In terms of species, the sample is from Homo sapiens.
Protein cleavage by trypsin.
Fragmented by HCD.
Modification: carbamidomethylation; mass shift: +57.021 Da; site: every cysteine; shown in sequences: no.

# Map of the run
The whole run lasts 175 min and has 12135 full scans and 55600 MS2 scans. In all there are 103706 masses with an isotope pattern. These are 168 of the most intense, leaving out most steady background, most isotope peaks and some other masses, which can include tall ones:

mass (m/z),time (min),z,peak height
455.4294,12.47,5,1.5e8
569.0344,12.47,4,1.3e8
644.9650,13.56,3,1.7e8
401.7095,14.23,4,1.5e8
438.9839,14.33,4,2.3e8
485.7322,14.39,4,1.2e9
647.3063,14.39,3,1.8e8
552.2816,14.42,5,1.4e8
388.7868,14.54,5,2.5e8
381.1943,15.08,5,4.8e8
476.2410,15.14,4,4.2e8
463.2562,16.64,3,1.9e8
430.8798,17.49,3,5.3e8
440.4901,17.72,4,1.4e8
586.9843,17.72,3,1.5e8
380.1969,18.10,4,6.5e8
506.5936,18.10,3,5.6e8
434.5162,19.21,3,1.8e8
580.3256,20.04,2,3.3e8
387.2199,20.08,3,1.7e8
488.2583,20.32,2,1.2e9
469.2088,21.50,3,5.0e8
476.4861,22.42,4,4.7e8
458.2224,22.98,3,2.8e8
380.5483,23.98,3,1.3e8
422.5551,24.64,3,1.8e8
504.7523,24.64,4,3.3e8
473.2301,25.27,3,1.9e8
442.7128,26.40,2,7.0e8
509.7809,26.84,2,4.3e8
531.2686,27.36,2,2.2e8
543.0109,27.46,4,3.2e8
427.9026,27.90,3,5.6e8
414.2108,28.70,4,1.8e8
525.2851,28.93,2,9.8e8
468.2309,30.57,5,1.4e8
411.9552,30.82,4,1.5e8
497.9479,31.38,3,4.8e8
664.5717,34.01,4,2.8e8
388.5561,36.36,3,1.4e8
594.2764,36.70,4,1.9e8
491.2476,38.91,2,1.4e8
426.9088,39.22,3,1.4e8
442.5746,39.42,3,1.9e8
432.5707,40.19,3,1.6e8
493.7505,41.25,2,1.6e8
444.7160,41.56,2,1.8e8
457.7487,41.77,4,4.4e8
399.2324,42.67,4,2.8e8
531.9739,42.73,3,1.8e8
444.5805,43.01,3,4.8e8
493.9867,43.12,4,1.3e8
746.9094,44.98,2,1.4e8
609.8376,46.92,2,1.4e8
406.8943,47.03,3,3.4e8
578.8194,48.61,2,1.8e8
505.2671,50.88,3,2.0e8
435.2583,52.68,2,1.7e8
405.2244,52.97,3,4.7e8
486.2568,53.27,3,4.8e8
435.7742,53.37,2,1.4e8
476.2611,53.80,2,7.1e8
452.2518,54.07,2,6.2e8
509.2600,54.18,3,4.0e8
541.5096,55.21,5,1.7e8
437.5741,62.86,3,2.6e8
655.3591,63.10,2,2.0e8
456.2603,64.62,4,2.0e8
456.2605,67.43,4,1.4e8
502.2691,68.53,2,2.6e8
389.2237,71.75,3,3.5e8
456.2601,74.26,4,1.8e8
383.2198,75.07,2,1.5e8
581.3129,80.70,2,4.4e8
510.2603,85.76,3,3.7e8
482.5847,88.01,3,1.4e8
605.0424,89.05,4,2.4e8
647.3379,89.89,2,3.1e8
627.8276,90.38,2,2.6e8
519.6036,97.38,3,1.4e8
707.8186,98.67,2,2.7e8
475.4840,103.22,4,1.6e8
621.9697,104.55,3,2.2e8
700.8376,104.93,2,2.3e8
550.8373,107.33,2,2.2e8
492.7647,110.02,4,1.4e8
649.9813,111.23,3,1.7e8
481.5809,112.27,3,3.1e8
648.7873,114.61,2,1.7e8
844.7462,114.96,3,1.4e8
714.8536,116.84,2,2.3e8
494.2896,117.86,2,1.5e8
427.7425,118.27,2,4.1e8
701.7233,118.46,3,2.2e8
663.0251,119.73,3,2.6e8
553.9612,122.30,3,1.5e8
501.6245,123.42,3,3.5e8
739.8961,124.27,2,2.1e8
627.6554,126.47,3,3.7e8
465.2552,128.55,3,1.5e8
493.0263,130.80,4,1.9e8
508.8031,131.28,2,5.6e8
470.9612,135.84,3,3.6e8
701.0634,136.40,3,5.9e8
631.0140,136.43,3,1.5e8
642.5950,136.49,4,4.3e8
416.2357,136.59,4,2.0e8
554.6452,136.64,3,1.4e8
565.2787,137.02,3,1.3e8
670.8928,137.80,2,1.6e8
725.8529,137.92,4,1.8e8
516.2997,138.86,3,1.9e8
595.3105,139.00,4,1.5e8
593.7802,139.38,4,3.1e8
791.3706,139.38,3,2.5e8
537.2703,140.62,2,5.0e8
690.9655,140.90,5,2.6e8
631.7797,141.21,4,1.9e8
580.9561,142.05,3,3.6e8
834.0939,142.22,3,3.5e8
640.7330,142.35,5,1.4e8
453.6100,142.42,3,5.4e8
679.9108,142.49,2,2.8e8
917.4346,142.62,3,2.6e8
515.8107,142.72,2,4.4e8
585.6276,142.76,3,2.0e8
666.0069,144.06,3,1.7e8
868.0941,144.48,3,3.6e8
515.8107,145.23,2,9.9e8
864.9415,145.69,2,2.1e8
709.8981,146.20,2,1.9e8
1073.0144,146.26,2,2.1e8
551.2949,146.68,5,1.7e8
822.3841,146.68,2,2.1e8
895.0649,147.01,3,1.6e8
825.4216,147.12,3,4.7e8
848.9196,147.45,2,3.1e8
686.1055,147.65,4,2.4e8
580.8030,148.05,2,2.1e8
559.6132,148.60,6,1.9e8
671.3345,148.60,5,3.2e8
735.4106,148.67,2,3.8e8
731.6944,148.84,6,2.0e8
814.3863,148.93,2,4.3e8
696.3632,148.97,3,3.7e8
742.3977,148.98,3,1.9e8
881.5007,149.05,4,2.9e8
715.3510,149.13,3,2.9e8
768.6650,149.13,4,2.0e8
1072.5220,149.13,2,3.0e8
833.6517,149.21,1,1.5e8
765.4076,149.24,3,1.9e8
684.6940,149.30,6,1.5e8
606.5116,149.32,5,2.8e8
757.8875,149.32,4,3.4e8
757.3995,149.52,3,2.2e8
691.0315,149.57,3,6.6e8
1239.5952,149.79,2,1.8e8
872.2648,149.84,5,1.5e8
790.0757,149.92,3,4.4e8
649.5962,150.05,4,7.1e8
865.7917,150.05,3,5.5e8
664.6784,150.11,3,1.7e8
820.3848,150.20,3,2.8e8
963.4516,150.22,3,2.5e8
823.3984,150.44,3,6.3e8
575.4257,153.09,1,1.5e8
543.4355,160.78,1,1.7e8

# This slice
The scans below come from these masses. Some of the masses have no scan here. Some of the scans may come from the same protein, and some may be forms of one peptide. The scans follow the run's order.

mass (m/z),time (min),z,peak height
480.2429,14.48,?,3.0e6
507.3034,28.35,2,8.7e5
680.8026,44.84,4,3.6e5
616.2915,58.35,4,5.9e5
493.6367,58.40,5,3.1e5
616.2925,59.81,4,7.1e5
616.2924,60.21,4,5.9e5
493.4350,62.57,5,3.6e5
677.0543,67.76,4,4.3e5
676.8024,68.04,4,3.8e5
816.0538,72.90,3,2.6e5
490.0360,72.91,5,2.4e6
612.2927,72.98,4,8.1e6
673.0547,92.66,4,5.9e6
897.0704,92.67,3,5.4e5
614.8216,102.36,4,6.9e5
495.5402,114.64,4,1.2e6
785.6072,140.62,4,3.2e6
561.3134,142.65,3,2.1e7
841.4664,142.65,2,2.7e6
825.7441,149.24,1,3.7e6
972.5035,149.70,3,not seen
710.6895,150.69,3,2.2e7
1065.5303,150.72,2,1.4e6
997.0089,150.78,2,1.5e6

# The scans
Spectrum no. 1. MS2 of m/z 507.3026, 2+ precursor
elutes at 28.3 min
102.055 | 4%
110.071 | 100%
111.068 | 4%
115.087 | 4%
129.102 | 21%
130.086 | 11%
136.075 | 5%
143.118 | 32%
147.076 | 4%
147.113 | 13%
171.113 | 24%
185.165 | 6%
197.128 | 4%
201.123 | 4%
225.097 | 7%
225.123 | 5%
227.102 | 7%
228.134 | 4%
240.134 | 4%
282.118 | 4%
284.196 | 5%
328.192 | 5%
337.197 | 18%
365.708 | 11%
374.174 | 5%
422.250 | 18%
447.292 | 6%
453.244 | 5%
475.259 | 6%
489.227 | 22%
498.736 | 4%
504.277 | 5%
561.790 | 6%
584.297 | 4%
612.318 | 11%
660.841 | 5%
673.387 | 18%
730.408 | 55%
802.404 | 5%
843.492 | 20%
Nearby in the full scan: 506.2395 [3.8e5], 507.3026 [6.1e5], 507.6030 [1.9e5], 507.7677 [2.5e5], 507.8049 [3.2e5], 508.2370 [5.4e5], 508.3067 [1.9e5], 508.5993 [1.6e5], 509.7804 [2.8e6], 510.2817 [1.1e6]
Peak labels: immonium E (102.06) | y1-H2O (129.10) | y1-NH3 (130.09) | a2 (143.12) | y1 (147.11) | b2 (171.11) | y2-NH3 (201.12) | internal-PE (227.10) | b3 (284.20) | y6-H2O++ (328.19) | y6++ (337.20) | y7++ (365.71) | y8++ (422.25) | y4 (447.29) | y6 (673.39) | y7 (730.41) | y8 (843.49)
Putative peptide: GLLGPETKAK
Assignment confidence: high, 99%

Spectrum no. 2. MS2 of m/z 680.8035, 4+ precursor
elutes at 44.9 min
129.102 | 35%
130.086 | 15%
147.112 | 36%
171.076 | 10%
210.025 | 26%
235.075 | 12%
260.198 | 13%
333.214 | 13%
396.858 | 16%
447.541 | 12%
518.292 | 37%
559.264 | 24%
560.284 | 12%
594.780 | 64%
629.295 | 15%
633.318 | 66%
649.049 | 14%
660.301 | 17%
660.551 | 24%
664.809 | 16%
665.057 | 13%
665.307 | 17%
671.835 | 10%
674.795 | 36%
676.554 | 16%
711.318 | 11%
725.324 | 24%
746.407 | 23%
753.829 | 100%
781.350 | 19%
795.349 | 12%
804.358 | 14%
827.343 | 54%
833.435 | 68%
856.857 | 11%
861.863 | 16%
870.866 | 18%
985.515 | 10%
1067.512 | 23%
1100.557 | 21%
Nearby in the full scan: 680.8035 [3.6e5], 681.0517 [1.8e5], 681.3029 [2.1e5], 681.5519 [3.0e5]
Peak labels: y1-H2O (129.10) | y1-NH3 (130.09) | y1 (147.11) | internal-M[Oxidation]S (235.08) | y3 (333.21) | b12+++ (396.86) | y5 (518.29) | b11++ (559.26) | b12++ (594.78) | y6 (633.32) | b13++ (674.80) | precursor-NH3++++ (676.55) | b14++ (725.32) | y7 (746.41) | b15++ (753.83) | b16++ (827.34) | y8 (833.44) | b17-H2O++ (861.86) | b17++ (870.87) | y10 (1067.51)
Putative peptide: GRSGGSEGRCLACTGM[Oxidation]SM[Oxidation]SLDGQSVK
Assignment confidence: high, 99%

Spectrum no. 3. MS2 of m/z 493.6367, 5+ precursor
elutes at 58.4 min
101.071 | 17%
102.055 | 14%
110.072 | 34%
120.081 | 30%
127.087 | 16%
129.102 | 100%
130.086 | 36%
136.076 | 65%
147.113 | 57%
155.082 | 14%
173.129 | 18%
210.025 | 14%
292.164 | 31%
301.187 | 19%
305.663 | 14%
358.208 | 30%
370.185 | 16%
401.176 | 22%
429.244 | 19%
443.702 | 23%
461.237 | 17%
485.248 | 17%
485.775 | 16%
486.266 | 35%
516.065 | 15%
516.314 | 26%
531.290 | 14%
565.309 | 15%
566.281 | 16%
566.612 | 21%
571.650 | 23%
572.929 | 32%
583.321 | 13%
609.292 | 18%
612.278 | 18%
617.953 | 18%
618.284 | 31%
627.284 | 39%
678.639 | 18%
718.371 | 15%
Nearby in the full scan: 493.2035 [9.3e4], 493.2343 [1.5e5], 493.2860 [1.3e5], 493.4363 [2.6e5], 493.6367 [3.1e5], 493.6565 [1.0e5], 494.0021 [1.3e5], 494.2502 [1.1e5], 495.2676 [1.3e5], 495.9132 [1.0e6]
Peak labels: immonium Q (101.07) | immonium H (110.07) | internal-PG-CO (127.09) | y1-H2O (129.10) | y1-NH3 (130.09) | immonium Y (136.08) | y1 (147.11) | internal-PG (155.08) | y7++ (292.16) | y3 (301.19) | y4 (358.21) | b6++ (370.19) | y5 (429.24) | b7++ (443.70) | y6 (486.27) | y12++ (566.28) | b15+++ (572.93) | y7 (583.32) | b16+++ (627.28) | b18+++ (678.64)
Putative peptide: RSAWHTM[Oxidation]MVSQGRDGYPGAGPGK with an M+2 precursor
Assignment confidence: medium, 75%
Not ruled out: RSAWHTMM[Oxidation]VSQGRDGYPGAGPGK with an M+2 precursor (very low, 10%)

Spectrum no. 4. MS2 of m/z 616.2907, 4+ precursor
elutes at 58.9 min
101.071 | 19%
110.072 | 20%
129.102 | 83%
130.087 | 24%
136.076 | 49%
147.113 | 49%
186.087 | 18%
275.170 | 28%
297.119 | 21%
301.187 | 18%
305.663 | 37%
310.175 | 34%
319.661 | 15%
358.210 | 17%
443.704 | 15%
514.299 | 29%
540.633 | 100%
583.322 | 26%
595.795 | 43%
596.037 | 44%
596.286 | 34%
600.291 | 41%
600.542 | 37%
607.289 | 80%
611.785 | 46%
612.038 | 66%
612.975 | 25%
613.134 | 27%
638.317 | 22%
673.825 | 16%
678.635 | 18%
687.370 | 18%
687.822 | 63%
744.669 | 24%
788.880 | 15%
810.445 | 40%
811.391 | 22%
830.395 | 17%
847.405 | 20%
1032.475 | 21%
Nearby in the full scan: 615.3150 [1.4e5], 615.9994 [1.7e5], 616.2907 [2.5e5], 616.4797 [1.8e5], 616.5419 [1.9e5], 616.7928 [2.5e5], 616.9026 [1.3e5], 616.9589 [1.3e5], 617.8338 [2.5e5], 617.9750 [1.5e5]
Peak labels: immonium Q (101.07) | immonium H (110.07) | y1-H2O (129.10) | y1-NH3 (130.09) | immonium Y (136.08) | y1 (147.11) | internal-GAG (186.09) | y3 (301.19) | b5++ (319.66) | y4 (358.21) | b7++ (443.70) | y7 (583.32) | precursor-CH4SO++++ (600.29) | precursor-CH4SO++++ 13C (600.54) | precursor-H2O++++ (611.79) | precursor-NH3++++ (612.04) | b5 (638.32) | y14++ (673.83) | b18+++ (678.64) | y16++ (788.88)
Putative peptide: RSAWHTM[Oxidation]MVSQGRDGYPGAGPGK
Assignment confidence: fairly high, 90%

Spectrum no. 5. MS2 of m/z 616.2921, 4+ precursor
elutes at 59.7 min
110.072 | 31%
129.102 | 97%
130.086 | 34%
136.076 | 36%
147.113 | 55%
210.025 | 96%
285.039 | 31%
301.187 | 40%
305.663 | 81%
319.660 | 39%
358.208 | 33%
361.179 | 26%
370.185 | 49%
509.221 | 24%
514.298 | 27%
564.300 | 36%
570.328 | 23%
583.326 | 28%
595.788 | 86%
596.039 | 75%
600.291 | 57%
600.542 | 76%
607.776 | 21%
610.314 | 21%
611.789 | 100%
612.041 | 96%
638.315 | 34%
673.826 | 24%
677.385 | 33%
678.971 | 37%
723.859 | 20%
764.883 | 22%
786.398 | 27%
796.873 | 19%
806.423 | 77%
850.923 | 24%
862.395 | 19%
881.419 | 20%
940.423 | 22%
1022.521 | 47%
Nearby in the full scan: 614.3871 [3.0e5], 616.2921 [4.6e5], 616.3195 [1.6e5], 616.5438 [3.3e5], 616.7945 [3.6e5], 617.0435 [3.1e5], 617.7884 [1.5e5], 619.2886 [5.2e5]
Same precursor as scan 4. A modification may sit on another residue here, which would move the fragments between the two sites. Recurring here: that scan's b5, b5++, y1, y3, y4, y7 and y14++.
Peak labels: immonium H (110.07) | y1-H2O (129.10) | y1-NH3 (130.09) | immonium Y (136.08) | y1 (147.11) | y3 (301.19) | b5++ (319.66) | y4 (358.21) | b6-H2O++ (361.18) | b6++ (370.19) | b8++ (509.22) | y7 (583.33) | precursor-CH4SO++++ (600.29) | precursor-CH4SO++++ 13C (600.54) | precursor-H2O++++ (611.79) | precursor-NH3++++ (612.04) | b5 (638.32) | y14++ (673.83) | y16-CH4SO++ (764.88) | y16++ (796.87) | y17++ (862.40) | b16++ (940.42)
Putative peptide: RSAWHTMM[Oxidation]VSQGRDGYPGAGPGK
Assignment confidence: medium, 75%
Not ruled out: RSAWHTM[Oxidation]MVSQGRDGYPGAGPGK (very low, 15%)

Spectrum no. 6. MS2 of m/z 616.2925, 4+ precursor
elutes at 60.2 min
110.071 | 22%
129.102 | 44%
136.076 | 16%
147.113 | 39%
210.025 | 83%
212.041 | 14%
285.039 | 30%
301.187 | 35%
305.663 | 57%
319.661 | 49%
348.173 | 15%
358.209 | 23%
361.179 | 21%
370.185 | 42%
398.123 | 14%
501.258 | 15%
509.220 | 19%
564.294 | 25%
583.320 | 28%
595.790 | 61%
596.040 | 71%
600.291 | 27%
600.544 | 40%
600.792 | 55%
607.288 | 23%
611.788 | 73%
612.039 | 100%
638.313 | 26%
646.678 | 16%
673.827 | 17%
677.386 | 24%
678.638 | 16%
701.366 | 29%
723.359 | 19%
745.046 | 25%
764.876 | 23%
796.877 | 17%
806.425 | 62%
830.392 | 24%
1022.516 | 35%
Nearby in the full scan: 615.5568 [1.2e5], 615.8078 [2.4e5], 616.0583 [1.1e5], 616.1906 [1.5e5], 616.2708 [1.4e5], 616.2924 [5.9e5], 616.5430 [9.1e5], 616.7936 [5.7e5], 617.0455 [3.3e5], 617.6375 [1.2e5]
Same precursor as scan 4. A modification may sit on another residue here, which would move the fragments between the two sites. Shared peaks include scan 4's b5, b5++, b18+++, y1, y3, y4, y7 and y14++.
Peak labels: immonium H (110.07) | y1-H2O (129.10) | immonium Y (136.08) | y1 (147.11) | y3 (301.19) | b5++ (319.66) | y4 (358.21) | b6-H2O++ (361.18) | b6++ (370.19) | b4 (501.26) | b8++ (509.22) | y7 (583.32) | precursor-CH4SO++++ (600.29) | precursor-CH4SO++++ 13C (600.54) | precursor-CH4SO++++ 13C2 (600.79) | precursor-H2O++++ (611.79) | precursor-NH3++++ (612.04) | b5 (638.31) | y14++ (673.83) | b18+++ (678.64) | y15++ (723.36) | y16-CH4SO++ (764.88) | y16++ (796.88)
Putative peptide: RSAWHTMM[Oxidation]VSQGRDGYPGAGPGK
Assignment confidence: fairly high, 90%
Not ruled out: RSAWHTM[Oxidation]MVSQGRDGYPGAGPGK (very low, 10%)

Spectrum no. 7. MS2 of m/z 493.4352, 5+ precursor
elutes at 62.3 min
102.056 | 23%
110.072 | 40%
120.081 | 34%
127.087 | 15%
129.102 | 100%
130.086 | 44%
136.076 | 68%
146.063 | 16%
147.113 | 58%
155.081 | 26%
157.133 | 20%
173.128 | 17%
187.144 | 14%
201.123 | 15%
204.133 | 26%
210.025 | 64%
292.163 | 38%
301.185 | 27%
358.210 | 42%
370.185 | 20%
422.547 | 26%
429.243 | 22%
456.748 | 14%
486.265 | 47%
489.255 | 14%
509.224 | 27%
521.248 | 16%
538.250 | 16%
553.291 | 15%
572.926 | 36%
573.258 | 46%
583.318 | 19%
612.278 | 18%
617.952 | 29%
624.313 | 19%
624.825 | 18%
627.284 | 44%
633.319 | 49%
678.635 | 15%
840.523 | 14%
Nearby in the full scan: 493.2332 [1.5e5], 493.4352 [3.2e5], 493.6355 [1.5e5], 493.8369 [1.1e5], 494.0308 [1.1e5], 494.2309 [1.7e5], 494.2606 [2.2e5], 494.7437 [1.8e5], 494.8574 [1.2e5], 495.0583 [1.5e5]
Peak labels: immonium H (110.07) | internal-PG-CO (127.09) | y1-H2O (129.10) | y1-NH3 (130.09) | immonium Y (136.08) | y1 (147.11) | internal-PG (155.08) | y2 (204.13) | y7++ (292.16) | y3 (301.19) | y4 (358.21) | b6++ (370.19) | y5 (429.24) | y6 (486.27) | b8++ (509.22) | b15+++ (572.93) | b15+++ 13C (573.26) | y7 (583.32) | b16+++ (627.28) | b18+++ (678.64)
Putative peptide: RSAWHTMM[Oxidation]VSQGRDGYPGAGPGK with an M+1 precursor
Assignment confidence: low, 45%
Not ruled out: RSAWHTM[Oxidation]MVSQGRDGYPGAGPGK with an M+1 precursor (low, 40%)

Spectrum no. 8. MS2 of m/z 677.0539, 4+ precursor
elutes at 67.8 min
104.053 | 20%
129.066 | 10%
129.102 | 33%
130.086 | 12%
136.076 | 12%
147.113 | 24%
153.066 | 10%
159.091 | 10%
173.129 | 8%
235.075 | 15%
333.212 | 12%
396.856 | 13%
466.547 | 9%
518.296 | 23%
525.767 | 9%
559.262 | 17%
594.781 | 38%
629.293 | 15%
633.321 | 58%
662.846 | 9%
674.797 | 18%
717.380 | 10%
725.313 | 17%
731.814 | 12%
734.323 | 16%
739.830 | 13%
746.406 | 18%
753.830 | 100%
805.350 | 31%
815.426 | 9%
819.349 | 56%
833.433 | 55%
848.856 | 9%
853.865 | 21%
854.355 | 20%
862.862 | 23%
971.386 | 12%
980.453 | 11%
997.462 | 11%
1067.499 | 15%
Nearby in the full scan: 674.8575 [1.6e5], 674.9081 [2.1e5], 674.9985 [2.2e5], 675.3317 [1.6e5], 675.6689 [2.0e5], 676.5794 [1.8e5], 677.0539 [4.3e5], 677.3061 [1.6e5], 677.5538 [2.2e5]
Peak labels: immonium M (104.05) | y1-H2O (129.10) | y1-NH3 (130.09) | y1 (147.11) | internal-SM[Oxidation] (235.08) | y3 (333.21) | b12+++ (396.86) | y5 (518.30) | b11++ (559.26) | b12++ (594.78) | y6 (633.32) | b13++ (674.80) | b14++ (725.31) | y7 (746.41) | b15++ (753.83) | y8-H2O (815.43) | b16++ (819.35) | y8 (833.43) | b17-H2O++ (853.87) | b17-NH3++ (854.36) | b17++ (862.86) | b19-NH3++ (971.39) | y10 (1067.50)
Putative peptide: GRSGGSEGRCLACTGMSM[Oxidation]SLDGQSVK with an M+1 precursor
Assignment confidence: high, 99%

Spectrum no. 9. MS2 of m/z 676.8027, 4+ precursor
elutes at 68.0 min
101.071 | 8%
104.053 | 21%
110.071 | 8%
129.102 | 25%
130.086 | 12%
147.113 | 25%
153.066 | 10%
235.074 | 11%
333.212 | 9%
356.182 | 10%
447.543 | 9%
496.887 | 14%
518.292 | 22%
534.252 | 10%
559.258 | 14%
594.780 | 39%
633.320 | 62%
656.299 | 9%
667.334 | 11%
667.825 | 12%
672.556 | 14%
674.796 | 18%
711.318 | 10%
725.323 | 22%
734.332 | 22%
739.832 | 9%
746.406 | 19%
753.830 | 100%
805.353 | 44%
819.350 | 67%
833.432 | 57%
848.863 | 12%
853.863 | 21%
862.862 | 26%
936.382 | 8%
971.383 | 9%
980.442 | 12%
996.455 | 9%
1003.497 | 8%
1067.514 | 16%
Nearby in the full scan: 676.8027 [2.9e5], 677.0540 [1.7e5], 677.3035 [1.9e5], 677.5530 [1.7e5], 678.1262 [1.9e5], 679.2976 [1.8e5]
Against scan 2, the neutral mass is about 16.00 Da lighter. The peaks in common include that scan's b14++, b15++, y1, y3, y5, y6, y7 and y8. Shifted by that mass, divided by the ion's charge: that scan's b16++ to 819.35, b17++ to 862.86.
Peak labels: immonium Q (101.07) | immonium M (104.05) | y1-H2O (129.10) | y1-NH3 (130.09) | y1 (147.11) | internal-SM[Oxidation] (235.07) | y3 (333.21) | y5 (518.29) | y10++ (534.25) | b11++ (559.26) | b12++ (594.78) | y6 (633.32) | b13++ (674.80) | b14++ (725.32) | y7 (746.41) | b15++ (753.83) | b16++ (819.35) | y8 (833.43) | b17-H2O++ (853.86) | b17++ (862.86) | b18++ (936.38) | b19-NH3++ (971.38)
Putative peptide: GRSGGSEGRCLACTGMSM[Oxidation]SLDGQSVK
Assignment confidence: high, 99%

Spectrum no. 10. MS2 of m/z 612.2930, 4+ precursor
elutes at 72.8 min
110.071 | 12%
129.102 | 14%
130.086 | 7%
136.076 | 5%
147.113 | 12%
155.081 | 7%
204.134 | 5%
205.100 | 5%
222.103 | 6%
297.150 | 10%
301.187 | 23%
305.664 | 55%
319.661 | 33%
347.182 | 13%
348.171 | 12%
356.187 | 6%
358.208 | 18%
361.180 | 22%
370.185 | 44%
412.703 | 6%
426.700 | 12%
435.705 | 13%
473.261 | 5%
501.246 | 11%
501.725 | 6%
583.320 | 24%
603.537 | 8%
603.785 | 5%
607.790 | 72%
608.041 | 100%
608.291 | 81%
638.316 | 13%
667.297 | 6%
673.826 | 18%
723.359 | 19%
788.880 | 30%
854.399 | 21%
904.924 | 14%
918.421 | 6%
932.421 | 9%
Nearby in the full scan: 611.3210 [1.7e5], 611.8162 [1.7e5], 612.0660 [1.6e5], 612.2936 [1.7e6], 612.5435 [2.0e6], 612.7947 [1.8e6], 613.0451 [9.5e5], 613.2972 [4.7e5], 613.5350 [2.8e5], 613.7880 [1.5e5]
Compared with scan 4, this peptide measures about 15.99 Da lighter. Recurring here: scan 4's b5, b5++, y1, y3, y4, y7, y14++ and y16++. Shifted by that mass, divided by the ion's charge: that scan's b7++ to 435.71.
Peak labels: immonium H (110.07) | y1-H2O (129.10) | y1-NH3 (130.09) | immonium Y (136.08) | y1 (147.11) | internal-PG (155.08) | y2 (204.13) | y3 (301.19) | b5++ (319.66) | y4 (358.21) | b6-H2O++ (361.18) | b6++ (370.19) | b7-H2O++ (426.70) | b7++ (435.71) | y7 (583.32) | precursor-H2O++++ (607.79) | precursor-NH3++++ (608.04) | precursor-NH3++++ 13C (608.29) | b5 (638.32) | y14++ (673.83) | y15++ (723.36) | y16++ (788.88) | y17++ (854.40) | y18++ (904.92) | b16++ (932.42)
Putative peptide: RSAWHTMMVSQGRDGYPGAGPGK
Assignment confidence: high, 99%

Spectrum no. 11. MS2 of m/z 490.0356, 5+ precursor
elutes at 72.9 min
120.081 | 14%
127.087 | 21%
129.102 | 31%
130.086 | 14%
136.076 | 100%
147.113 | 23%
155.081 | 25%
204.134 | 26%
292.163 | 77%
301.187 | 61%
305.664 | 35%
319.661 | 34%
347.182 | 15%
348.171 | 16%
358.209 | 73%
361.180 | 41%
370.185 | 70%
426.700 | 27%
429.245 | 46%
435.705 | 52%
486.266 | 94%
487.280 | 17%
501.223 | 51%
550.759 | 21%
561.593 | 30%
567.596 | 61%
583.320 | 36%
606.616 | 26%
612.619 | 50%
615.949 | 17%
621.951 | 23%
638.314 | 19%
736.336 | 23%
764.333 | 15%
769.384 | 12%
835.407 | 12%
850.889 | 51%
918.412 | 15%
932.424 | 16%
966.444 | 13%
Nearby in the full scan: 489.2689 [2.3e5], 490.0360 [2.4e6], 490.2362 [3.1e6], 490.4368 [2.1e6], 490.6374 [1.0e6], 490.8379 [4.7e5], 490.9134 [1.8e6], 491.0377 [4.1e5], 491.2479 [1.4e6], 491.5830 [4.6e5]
Same neutral mass as scan 10, at another charge and at about the same time. Shared peaks include scan 10's b6++, b7++, b16++, y1, y2, y3, y4 and y7.
Peak labels: internal-PG-CO (127.09) | y1-H2O (129.10) | y1-NH3 (130.09) | immonium Y (136.08) | y1 (147.11) | internal-PG (155.08) | y2 (204.13) | y7++ (292.16) | y3 (301.19) | b5++ (319.66) | y4 (358.21) | b6-H2O++ (361.18) | b6++ (370.19) | b7-H2O++ (426.70) | y5 (429.25) | b7++ (435.71) | y6 (486.27) | b8++ (501.22) | b9++ (550.76) | b15+++ (567.60) | y7 (583.32) | b16+++ (621.95) | b5 (638.31) | b15++ (850.89) | b16++ (932.42)
Putative peptide: RSAWHTMMVSQGRDGYPGAGPGK
Assignment confidence: high, 99%

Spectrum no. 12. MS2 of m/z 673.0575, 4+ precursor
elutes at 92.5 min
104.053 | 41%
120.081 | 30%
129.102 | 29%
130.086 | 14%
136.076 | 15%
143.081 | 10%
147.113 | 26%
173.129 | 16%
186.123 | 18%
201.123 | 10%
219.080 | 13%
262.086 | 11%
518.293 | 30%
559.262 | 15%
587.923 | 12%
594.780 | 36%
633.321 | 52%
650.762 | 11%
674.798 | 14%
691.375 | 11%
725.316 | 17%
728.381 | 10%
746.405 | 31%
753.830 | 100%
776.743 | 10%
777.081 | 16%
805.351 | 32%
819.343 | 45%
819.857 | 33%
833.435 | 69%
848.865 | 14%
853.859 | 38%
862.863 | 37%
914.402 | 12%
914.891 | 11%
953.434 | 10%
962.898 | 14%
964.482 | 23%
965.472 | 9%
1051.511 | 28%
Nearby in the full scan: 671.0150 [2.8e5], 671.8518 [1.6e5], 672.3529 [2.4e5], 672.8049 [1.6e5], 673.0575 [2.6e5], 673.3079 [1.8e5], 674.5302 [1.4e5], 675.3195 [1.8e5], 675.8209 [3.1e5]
Peak labels: immonium M (104.05) | y1-H2O (129.10) | y1-NH3 (130.09) | y1 (147.11) | internal-SL-CO (173.13) | internal-SL (201.12) | internal-MS (219.08) | internal-CT (262.09) | y5 (518.29) | b11++ (559.26) | b12++ (594.78) | y6 (633.32) | b13++ (674.80) | b14++ (725.32) | y7 (746.41) | b15++ (753.83) | b16++ (819.34) | y8 (833.44) | b17-H2O++ (853.86) | b17++ (862.86) | b19-H2O++ (962.90) | y9 (964.48) | y10 (1051.51)
Putative peptide: GRSGGSEGRCLACTGMSMSLDGQSVK with an M+1 precursor
Assignment confidence: fairly high, 90%

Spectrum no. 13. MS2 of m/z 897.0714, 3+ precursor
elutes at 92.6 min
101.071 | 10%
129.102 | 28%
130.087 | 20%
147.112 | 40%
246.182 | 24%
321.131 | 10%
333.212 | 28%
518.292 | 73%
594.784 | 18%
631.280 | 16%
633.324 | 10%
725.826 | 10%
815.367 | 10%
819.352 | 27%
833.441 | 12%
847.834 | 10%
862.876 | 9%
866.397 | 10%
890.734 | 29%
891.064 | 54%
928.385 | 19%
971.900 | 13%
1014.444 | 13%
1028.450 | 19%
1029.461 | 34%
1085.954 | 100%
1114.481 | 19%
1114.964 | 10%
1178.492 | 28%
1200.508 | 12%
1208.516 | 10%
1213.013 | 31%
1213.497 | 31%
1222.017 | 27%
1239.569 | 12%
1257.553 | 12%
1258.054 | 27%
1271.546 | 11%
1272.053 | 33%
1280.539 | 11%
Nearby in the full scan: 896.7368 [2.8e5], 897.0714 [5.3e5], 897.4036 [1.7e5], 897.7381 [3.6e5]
Peak labels: immonium Q (101.07) | y1-H2O (129.10) | y1-NH3 (130.09) | y1 (147.11) | y2 (246.18) | y3 (333.21) | y5 (518.29) | b12++ (594.78) | b7 (631.28) | y6 (633.32) | b16++ (819.35) | y8 (833.44) | b17++ (862.88) | precursor-H2O+++ (890.73) | precursor-NH3+++ (891.06) | b18++ (928.39) | b19++ (971.90) | b20++ (1028.45) | y19++ (1029.46) | b21++ (1085.95) | b22++ (1114.48) | b23++ (1178.49) | b24-H2O++ (1213.01) | b24-NH3++ (1213.50) | b24++ (1222.02) | y12 (1239.57) | b25++ (1271.55) | b25++ 13C (1272.05)
Putative peptide: GRSGGSEGRCLACTGMSMSLDGQSVK with an M+1 precursor
Assignment confidence: high, 99%

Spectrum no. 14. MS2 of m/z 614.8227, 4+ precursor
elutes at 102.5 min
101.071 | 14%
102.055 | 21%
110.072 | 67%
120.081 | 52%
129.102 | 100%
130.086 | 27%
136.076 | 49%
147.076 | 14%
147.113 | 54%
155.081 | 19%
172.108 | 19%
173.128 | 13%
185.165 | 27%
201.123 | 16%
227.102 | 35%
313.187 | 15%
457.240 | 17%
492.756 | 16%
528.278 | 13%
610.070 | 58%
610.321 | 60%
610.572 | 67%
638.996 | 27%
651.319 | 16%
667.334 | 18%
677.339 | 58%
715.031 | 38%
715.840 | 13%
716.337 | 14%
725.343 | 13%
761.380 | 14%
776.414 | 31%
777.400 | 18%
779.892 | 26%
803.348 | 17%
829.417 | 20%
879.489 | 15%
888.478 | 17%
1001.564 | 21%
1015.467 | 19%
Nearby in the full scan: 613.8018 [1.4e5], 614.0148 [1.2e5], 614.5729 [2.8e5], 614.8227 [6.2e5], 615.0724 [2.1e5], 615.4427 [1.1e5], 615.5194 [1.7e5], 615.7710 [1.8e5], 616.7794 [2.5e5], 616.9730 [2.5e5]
Peak labels: a1 (101.07) | immonium E (102.06) | immonium H (110.07) | y1-H2O (129.10) | y1-NH3 (130.09) | y1 (147.11) | a2 (172.11) | internal-SI-CO (173.13) | internal-SI (201.12) | b3 (313.19) | y8++ (457.24) | y9++ (492.76) | precursor-H2O++++ (610.07) | precursor-H2O++++ 13C (610.32) | precursor-H2O++++ 13C2 (610.57) | y18+++ (639.00) | y12++ (651.32) | b7-H2O (667.33) | y19+++ (677.34) | y20+++ (715.03) | y13++ (715.84) | y13++ 13C (716.34) | y7 (776.41) | y14++ (779.89) | y15++ (829.42) | b9-H2O (879.49)
Putative peptide: QAILN[Deamidated]GSIVKESTEAHGTIQTEK with an M+1 precursor
Assignment confidence: fairly high, 90%

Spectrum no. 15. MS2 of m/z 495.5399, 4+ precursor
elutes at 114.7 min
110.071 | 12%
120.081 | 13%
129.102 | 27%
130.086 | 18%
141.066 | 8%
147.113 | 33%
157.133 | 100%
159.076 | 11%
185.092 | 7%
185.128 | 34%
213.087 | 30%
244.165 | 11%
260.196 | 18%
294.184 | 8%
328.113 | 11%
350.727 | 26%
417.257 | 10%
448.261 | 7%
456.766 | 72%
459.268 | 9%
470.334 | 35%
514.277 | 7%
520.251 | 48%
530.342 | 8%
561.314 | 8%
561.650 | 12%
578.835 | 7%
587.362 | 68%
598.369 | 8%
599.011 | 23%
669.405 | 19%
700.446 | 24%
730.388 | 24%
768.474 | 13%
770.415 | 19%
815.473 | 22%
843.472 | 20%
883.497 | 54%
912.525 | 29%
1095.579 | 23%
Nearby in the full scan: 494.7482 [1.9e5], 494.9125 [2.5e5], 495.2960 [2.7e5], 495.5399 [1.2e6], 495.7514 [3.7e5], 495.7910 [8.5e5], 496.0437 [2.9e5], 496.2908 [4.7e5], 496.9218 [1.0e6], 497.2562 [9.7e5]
Peak labels: y1-H2O (129.10) | y1-NH3 (130.09) | y1 (147.11) | a2 (157.13) | internal-DP-CO (185.09) | b2 (185.13) | internal-DP (213.09) | y5++ (294.18) | internal-DPD (328.11) | y6++ (350.73) | y3 (417.26) | y8++ (456.77) | y9++ (514.28) | y4 (530.34) | y15+++ (561.31) | y15+++ 13C (561.65) | y5 (587.36) | y16+++ (599.01) | y6 (700.45) | y7 (815.47) | y8 (912.53)
Putative peptide: ALLTRVQAVDPDIGINRK
Assignment confidence: high, 99%

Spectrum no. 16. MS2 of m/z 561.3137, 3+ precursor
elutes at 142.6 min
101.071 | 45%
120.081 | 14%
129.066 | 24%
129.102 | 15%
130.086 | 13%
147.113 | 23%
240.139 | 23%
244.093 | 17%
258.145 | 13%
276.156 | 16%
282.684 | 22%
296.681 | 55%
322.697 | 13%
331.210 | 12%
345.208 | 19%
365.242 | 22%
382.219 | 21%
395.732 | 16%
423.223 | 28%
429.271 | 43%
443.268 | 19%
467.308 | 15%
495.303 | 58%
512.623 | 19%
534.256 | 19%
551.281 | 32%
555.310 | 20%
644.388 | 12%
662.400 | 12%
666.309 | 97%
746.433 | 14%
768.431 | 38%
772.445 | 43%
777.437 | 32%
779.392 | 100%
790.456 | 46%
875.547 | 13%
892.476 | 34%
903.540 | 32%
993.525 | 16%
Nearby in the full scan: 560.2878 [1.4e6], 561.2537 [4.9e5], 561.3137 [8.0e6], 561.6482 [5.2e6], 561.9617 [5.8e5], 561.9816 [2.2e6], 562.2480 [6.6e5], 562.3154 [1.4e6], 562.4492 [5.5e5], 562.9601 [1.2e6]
Peak labels: a2 (101.07) | immonium F (120.08) | b2 (129.07) | y1-H2O (129.10) | y1-NH3 (130.09) | y1 (147.11) | internal-DQ (244.09) | y2-H2O (258.15) | y2 (276.16) | b6++ (296.68) | b7++ (345.21) | b4 (382.22) | b8++ (395.73) | y3 (423.22) | b9-H2O++ (443.27) | a5 (467.31) | b5 (495.30) | y4-NH3 (534.26) | y4 (551.28) | precursor-H2O+++ (555.31) | internal-PRLPPT (662.40) | y5 (666.31) | y13-H2O++ (768.43) | b8-H2O (772.45) | y13++ (777.44) | y6 (779.39) | b8 (790.46) | a9 (875.55) | y7 (892.48) | b9 (903.54) | y8 (993.53)
Putative peptide: GAPRLPPTLLDQFEK
Assignment confidence: high, 99%

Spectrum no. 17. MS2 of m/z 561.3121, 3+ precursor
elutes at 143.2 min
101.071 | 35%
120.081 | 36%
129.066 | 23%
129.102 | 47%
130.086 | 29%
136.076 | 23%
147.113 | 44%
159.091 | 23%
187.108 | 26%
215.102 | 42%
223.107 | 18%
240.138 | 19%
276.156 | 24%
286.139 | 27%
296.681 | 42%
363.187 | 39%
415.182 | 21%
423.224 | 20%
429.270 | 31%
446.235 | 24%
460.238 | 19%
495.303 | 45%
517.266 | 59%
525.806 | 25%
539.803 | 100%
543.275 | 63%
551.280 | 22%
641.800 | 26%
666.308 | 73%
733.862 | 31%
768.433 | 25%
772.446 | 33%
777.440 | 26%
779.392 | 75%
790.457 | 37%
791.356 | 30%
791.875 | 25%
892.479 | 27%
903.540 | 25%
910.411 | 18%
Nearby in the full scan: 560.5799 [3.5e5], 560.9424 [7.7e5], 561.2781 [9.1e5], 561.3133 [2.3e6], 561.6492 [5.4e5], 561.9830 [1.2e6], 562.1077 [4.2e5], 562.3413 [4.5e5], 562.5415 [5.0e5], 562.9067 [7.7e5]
Same precursor as scan 16. The peaks in common include that scan's y1, y2, y3, y4, y5, y6, y7 and y13++.
Peak labels: a2 (101.07) | immonium F (120.08) | b2 (129.07) | y1-H2O (129.10) | y1-NH3 (130.09) | y1 (147.11) | y2 (276.16) | b6++ (296.68) | y3 (423.22) | b5 (495.30) | y4 (551.28) | y5 (666.31) | y13-H2O++ (768.43) | b8-H2O (772.45) | y13++ (777.44) | y6 (779.39) | b8 (790.46) | y7 (892.48) | b9 (903.54)
Putative peptide: GAPRLPPTLLDQFEK
Assignment confidence: high, 99%

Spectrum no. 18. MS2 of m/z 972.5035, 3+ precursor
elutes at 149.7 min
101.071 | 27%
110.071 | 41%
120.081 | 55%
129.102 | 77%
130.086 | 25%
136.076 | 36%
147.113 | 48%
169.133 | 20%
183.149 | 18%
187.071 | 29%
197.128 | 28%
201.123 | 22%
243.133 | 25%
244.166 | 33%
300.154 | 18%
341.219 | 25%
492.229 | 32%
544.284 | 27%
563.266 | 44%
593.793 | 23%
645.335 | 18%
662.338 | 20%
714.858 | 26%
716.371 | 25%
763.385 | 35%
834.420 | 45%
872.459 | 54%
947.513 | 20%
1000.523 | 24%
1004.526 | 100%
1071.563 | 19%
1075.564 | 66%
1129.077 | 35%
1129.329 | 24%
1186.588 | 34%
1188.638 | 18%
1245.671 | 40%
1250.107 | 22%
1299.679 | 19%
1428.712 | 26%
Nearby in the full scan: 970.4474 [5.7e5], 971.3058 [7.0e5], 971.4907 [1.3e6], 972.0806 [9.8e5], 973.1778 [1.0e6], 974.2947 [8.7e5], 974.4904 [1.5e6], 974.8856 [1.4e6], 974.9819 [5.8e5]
Peak labels: immonium Q (101.07) | y1-H2O (129.10) | y1-NH3 (130.09) | y1 (147.11) | internal-AD (187.07) | internal-VT (201.12) | internal-LE (243.13) | internal-ADL (300.15) | y4 (492.23) | b5 (544.28) | y5 (563.27) | b12++ (593.79) | b6 (645.34) | y6 (662.34) | b14++ (714.86) | b7 (716.37) | y7 (763.39) | y8 (834.42) | b9 (872.46) | y9 (947.51) | b10 (1000.52) | y10 (1004.53) | b11 (1071.56) | y11 (1075.56) | b12 (1186.59) | y12 (1188.64) | y13 (1245.67) | b13 (1299.68) | b14 (1428.71)
Putative peptide: RSNSVTAGVQADLELEGLAGLATVATEDK
Assignment confidence: high, 99%

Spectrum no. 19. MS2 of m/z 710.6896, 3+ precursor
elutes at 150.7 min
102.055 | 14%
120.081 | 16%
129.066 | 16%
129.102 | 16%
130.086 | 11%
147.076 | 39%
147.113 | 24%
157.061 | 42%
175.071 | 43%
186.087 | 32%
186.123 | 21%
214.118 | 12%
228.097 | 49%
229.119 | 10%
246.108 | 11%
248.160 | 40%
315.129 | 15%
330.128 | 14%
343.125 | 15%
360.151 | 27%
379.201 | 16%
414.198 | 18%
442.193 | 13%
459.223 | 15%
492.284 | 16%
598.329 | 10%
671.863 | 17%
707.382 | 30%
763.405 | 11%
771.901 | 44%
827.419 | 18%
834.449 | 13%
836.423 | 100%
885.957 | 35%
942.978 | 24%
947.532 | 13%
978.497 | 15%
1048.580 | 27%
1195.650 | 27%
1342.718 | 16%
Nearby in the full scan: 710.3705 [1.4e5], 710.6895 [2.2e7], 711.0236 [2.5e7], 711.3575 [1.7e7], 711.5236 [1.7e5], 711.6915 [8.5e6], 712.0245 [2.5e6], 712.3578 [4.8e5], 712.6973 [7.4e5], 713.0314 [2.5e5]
Peak labels: immonium E (102.06) | immonium F (120.08) | y1-H2O (129.10) | y1-NH3 (130.09) | a2 (147.08) | y1 (147.11) | b2-H2O (157.06) | b2 (175.07) | internal-AN (186.09) | internal-NV-CO (186.12) | internal-NV (214.12) | b3-H2O (228.10) | internal-VE (229.12) | b3 (246.11) | y2 (248.16) | internal-EEA (330.13) | b4-NH3 (343.13) | b4 (360.15) | y3 (379.20) | internal-ANVE (414.20) | b5-NH3 (442.19) | b5 (459.22) | y4 (492.28) | y10++ (598.33) | y11++ (671.86) | y12++ (707.38) | y6 (763.41) | y13++ (771.90) | y14-H2O++ (827.42) | y7 (834.45) | y14++ (836.42) | y15++ (885.96) | y16++ (942.98) | y8 (947.53) | y17++ (978.50) | y9 (1048.58) | y10 (1195.65) | y11 (1342.72)
Putative peptide: SSANVEEAFFTLARDIMTK
Assignment confidence: high, 99%

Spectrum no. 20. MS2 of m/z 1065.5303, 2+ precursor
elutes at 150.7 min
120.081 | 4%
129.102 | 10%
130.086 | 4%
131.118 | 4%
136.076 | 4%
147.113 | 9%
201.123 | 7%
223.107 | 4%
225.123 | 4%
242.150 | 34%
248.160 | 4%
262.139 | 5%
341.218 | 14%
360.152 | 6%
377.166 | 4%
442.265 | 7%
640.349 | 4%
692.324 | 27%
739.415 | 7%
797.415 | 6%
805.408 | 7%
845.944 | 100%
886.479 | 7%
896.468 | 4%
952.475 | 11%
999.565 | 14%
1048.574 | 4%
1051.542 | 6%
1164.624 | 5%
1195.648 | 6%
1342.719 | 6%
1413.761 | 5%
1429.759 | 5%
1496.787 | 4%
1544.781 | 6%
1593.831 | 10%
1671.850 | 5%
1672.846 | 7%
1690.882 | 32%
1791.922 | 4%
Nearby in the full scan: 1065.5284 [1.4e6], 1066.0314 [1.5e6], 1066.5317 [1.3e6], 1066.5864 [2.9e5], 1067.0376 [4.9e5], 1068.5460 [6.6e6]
Same neutral mass as scan 19, in a different charge state and at about the same time. Shared peaks include that scan's b4, y1, y2, y9, y10 and y11.
Peak labels: immonium F (120.08) | y1-H2O (129.10) | y1-NH3 (130.09) | y1 (147.11) | y2 (248.16) | b4 (360.15) | y9 (1048.57) | y10 (1195.65) | y11 (1342.72) | y12 (1413.76) | y14 (1671.85) | y14 13C (1672.85)
Putative peptide: SSANVEEAFFTLARDIMTK
Assignment confidence: fairly high, 90%

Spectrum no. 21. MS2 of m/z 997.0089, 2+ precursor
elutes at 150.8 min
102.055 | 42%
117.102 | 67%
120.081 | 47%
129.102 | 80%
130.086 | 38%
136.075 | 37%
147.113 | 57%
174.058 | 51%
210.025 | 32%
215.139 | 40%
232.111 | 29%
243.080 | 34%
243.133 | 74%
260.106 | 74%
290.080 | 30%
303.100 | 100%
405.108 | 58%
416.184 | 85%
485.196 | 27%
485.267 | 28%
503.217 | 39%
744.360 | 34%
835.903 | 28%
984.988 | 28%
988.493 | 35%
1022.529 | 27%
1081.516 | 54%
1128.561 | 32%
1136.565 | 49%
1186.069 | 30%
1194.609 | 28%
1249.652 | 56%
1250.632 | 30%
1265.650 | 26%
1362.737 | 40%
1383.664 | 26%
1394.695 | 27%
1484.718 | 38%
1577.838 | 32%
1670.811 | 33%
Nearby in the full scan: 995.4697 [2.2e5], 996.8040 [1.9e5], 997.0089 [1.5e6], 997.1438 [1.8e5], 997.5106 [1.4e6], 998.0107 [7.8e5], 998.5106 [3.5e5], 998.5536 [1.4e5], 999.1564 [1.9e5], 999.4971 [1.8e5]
Peak labels: immonium E (102.06) | y1-H2O (129.10) | y1-NH3 (130.09) | immonium Y (136.08) | y1 (147.11) | b1 (174.06) | b2 (303.10) | b3 (416.18) | b4 (503.22) | b6 (744.36) | precursor-NH3++ (988.49) | y8 (1022.53) | y9 (1136.57) | y10 (1249.65) | y11 (1362.74) | y13 (1577.84)
Putative peptide: [Acetyl]-MELSQLLNEIRANYEK
Assignment confidence: high, 99%

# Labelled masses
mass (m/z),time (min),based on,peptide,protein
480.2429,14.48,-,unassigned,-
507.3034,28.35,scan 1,GLLGPETKAK,DLGAP3
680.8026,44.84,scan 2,GRSGGSEGRCLACTGM[Oxidation]SM[Oxidation]SLDGQSVK,DLGAP3
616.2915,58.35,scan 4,RSAWHTM[Oxidation]MVSQGRDGYPGAGPGK,DLGAP3
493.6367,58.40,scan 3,RSAWHTM[Oxidation]MVSQGRDGYPGAGPGK with an M+2 precursor (site uncertain),DLGAP3
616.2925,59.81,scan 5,RSAWHTMM[Oxidation]VSQGRDGYPGAGPGK (site uncertain),DLGAP3
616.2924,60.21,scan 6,RSAWHTMM[Oxidation]VSQGRDGYPGAGPGK (site uncertain),DLGAP3
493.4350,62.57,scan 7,RSAWHTMM[Oxidation]VSQGRDGYPGAGPGK with an M+1 precursor (site uncertain),DLGAP3
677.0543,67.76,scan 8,GRSGGSEGRCLACTGMSM[Oxidation]SLDGQSVK with an M+1 precursor,DLGAP3
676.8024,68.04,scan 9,GRSGGSEGRCLACTGMSM[Oxidation]SLDGQSVK,DLGAP3
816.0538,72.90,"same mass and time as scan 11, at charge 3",RSAWHTMMVSQGRDGYPGAGPGK,DLGAP3
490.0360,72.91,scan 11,RSAWHTMMVSQGRDGYPGAGPGK,DLGAP3
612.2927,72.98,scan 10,RSAWHTMMVSQGRDGYPGAGPGK,DLGAP3
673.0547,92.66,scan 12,GRSGGSEGRCLACTGMSMSLDGQSVK with an M+1 precursor,DLGAP3
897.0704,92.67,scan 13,GRSGGSEGRCLACTGMSMSLDGQSVK with an M+1 precursor,DLGAP3
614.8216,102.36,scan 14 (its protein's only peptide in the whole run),QAILN[Deamidated]GSIVKESTEAHGTIQTEK with an M+1 precursor,KRT222 (or a close relative) (rests on one peptide)
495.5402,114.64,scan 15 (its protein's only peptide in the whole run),ALLTRVQAVDPDIGINRK,FAT3 (rests on one peptide)
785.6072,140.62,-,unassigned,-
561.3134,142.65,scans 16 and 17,GAPRLPPTLLDQFEK,DLGAP3
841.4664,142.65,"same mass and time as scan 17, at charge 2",GAPRLPPTLLDQFEK,DLGAP3
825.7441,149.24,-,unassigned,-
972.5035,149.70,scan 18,RSNSVTAGVQADLELEGLAGLATVATEDK,DLGAP3
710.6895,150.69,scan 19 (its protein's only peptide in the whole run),SSANVEEAFFTLARDIMTK,RAB8B (rests on one peptide)
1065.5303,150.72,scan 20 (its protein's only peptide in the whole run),SSANVEEAFFTLARDIMTK,RAB8B (rests on one peptide)
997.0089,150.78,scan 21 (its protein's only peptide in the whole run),[Acetyl]-MELSQLLNEIRANYEK,KRT222 (or a close relative) (rests on one peptide)

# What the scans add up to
- Scans 1, 2, 3, 4, 5, 6, 7, 8, 9, 10, 11, 12, 13, 16, 17 and 18: 5 peptides of Disks large-associated protein 3 (DLGAP3, O95886). These scans cover residues 113-127, 303-361 and 673-701 of its 979 residues.
- Scans 14 and 21: 2 peptides of Keratin-like protein KRT222 (KRT222, Q8N1A0). These scans cover residues 1-16 and 201-223 of its 295 residues.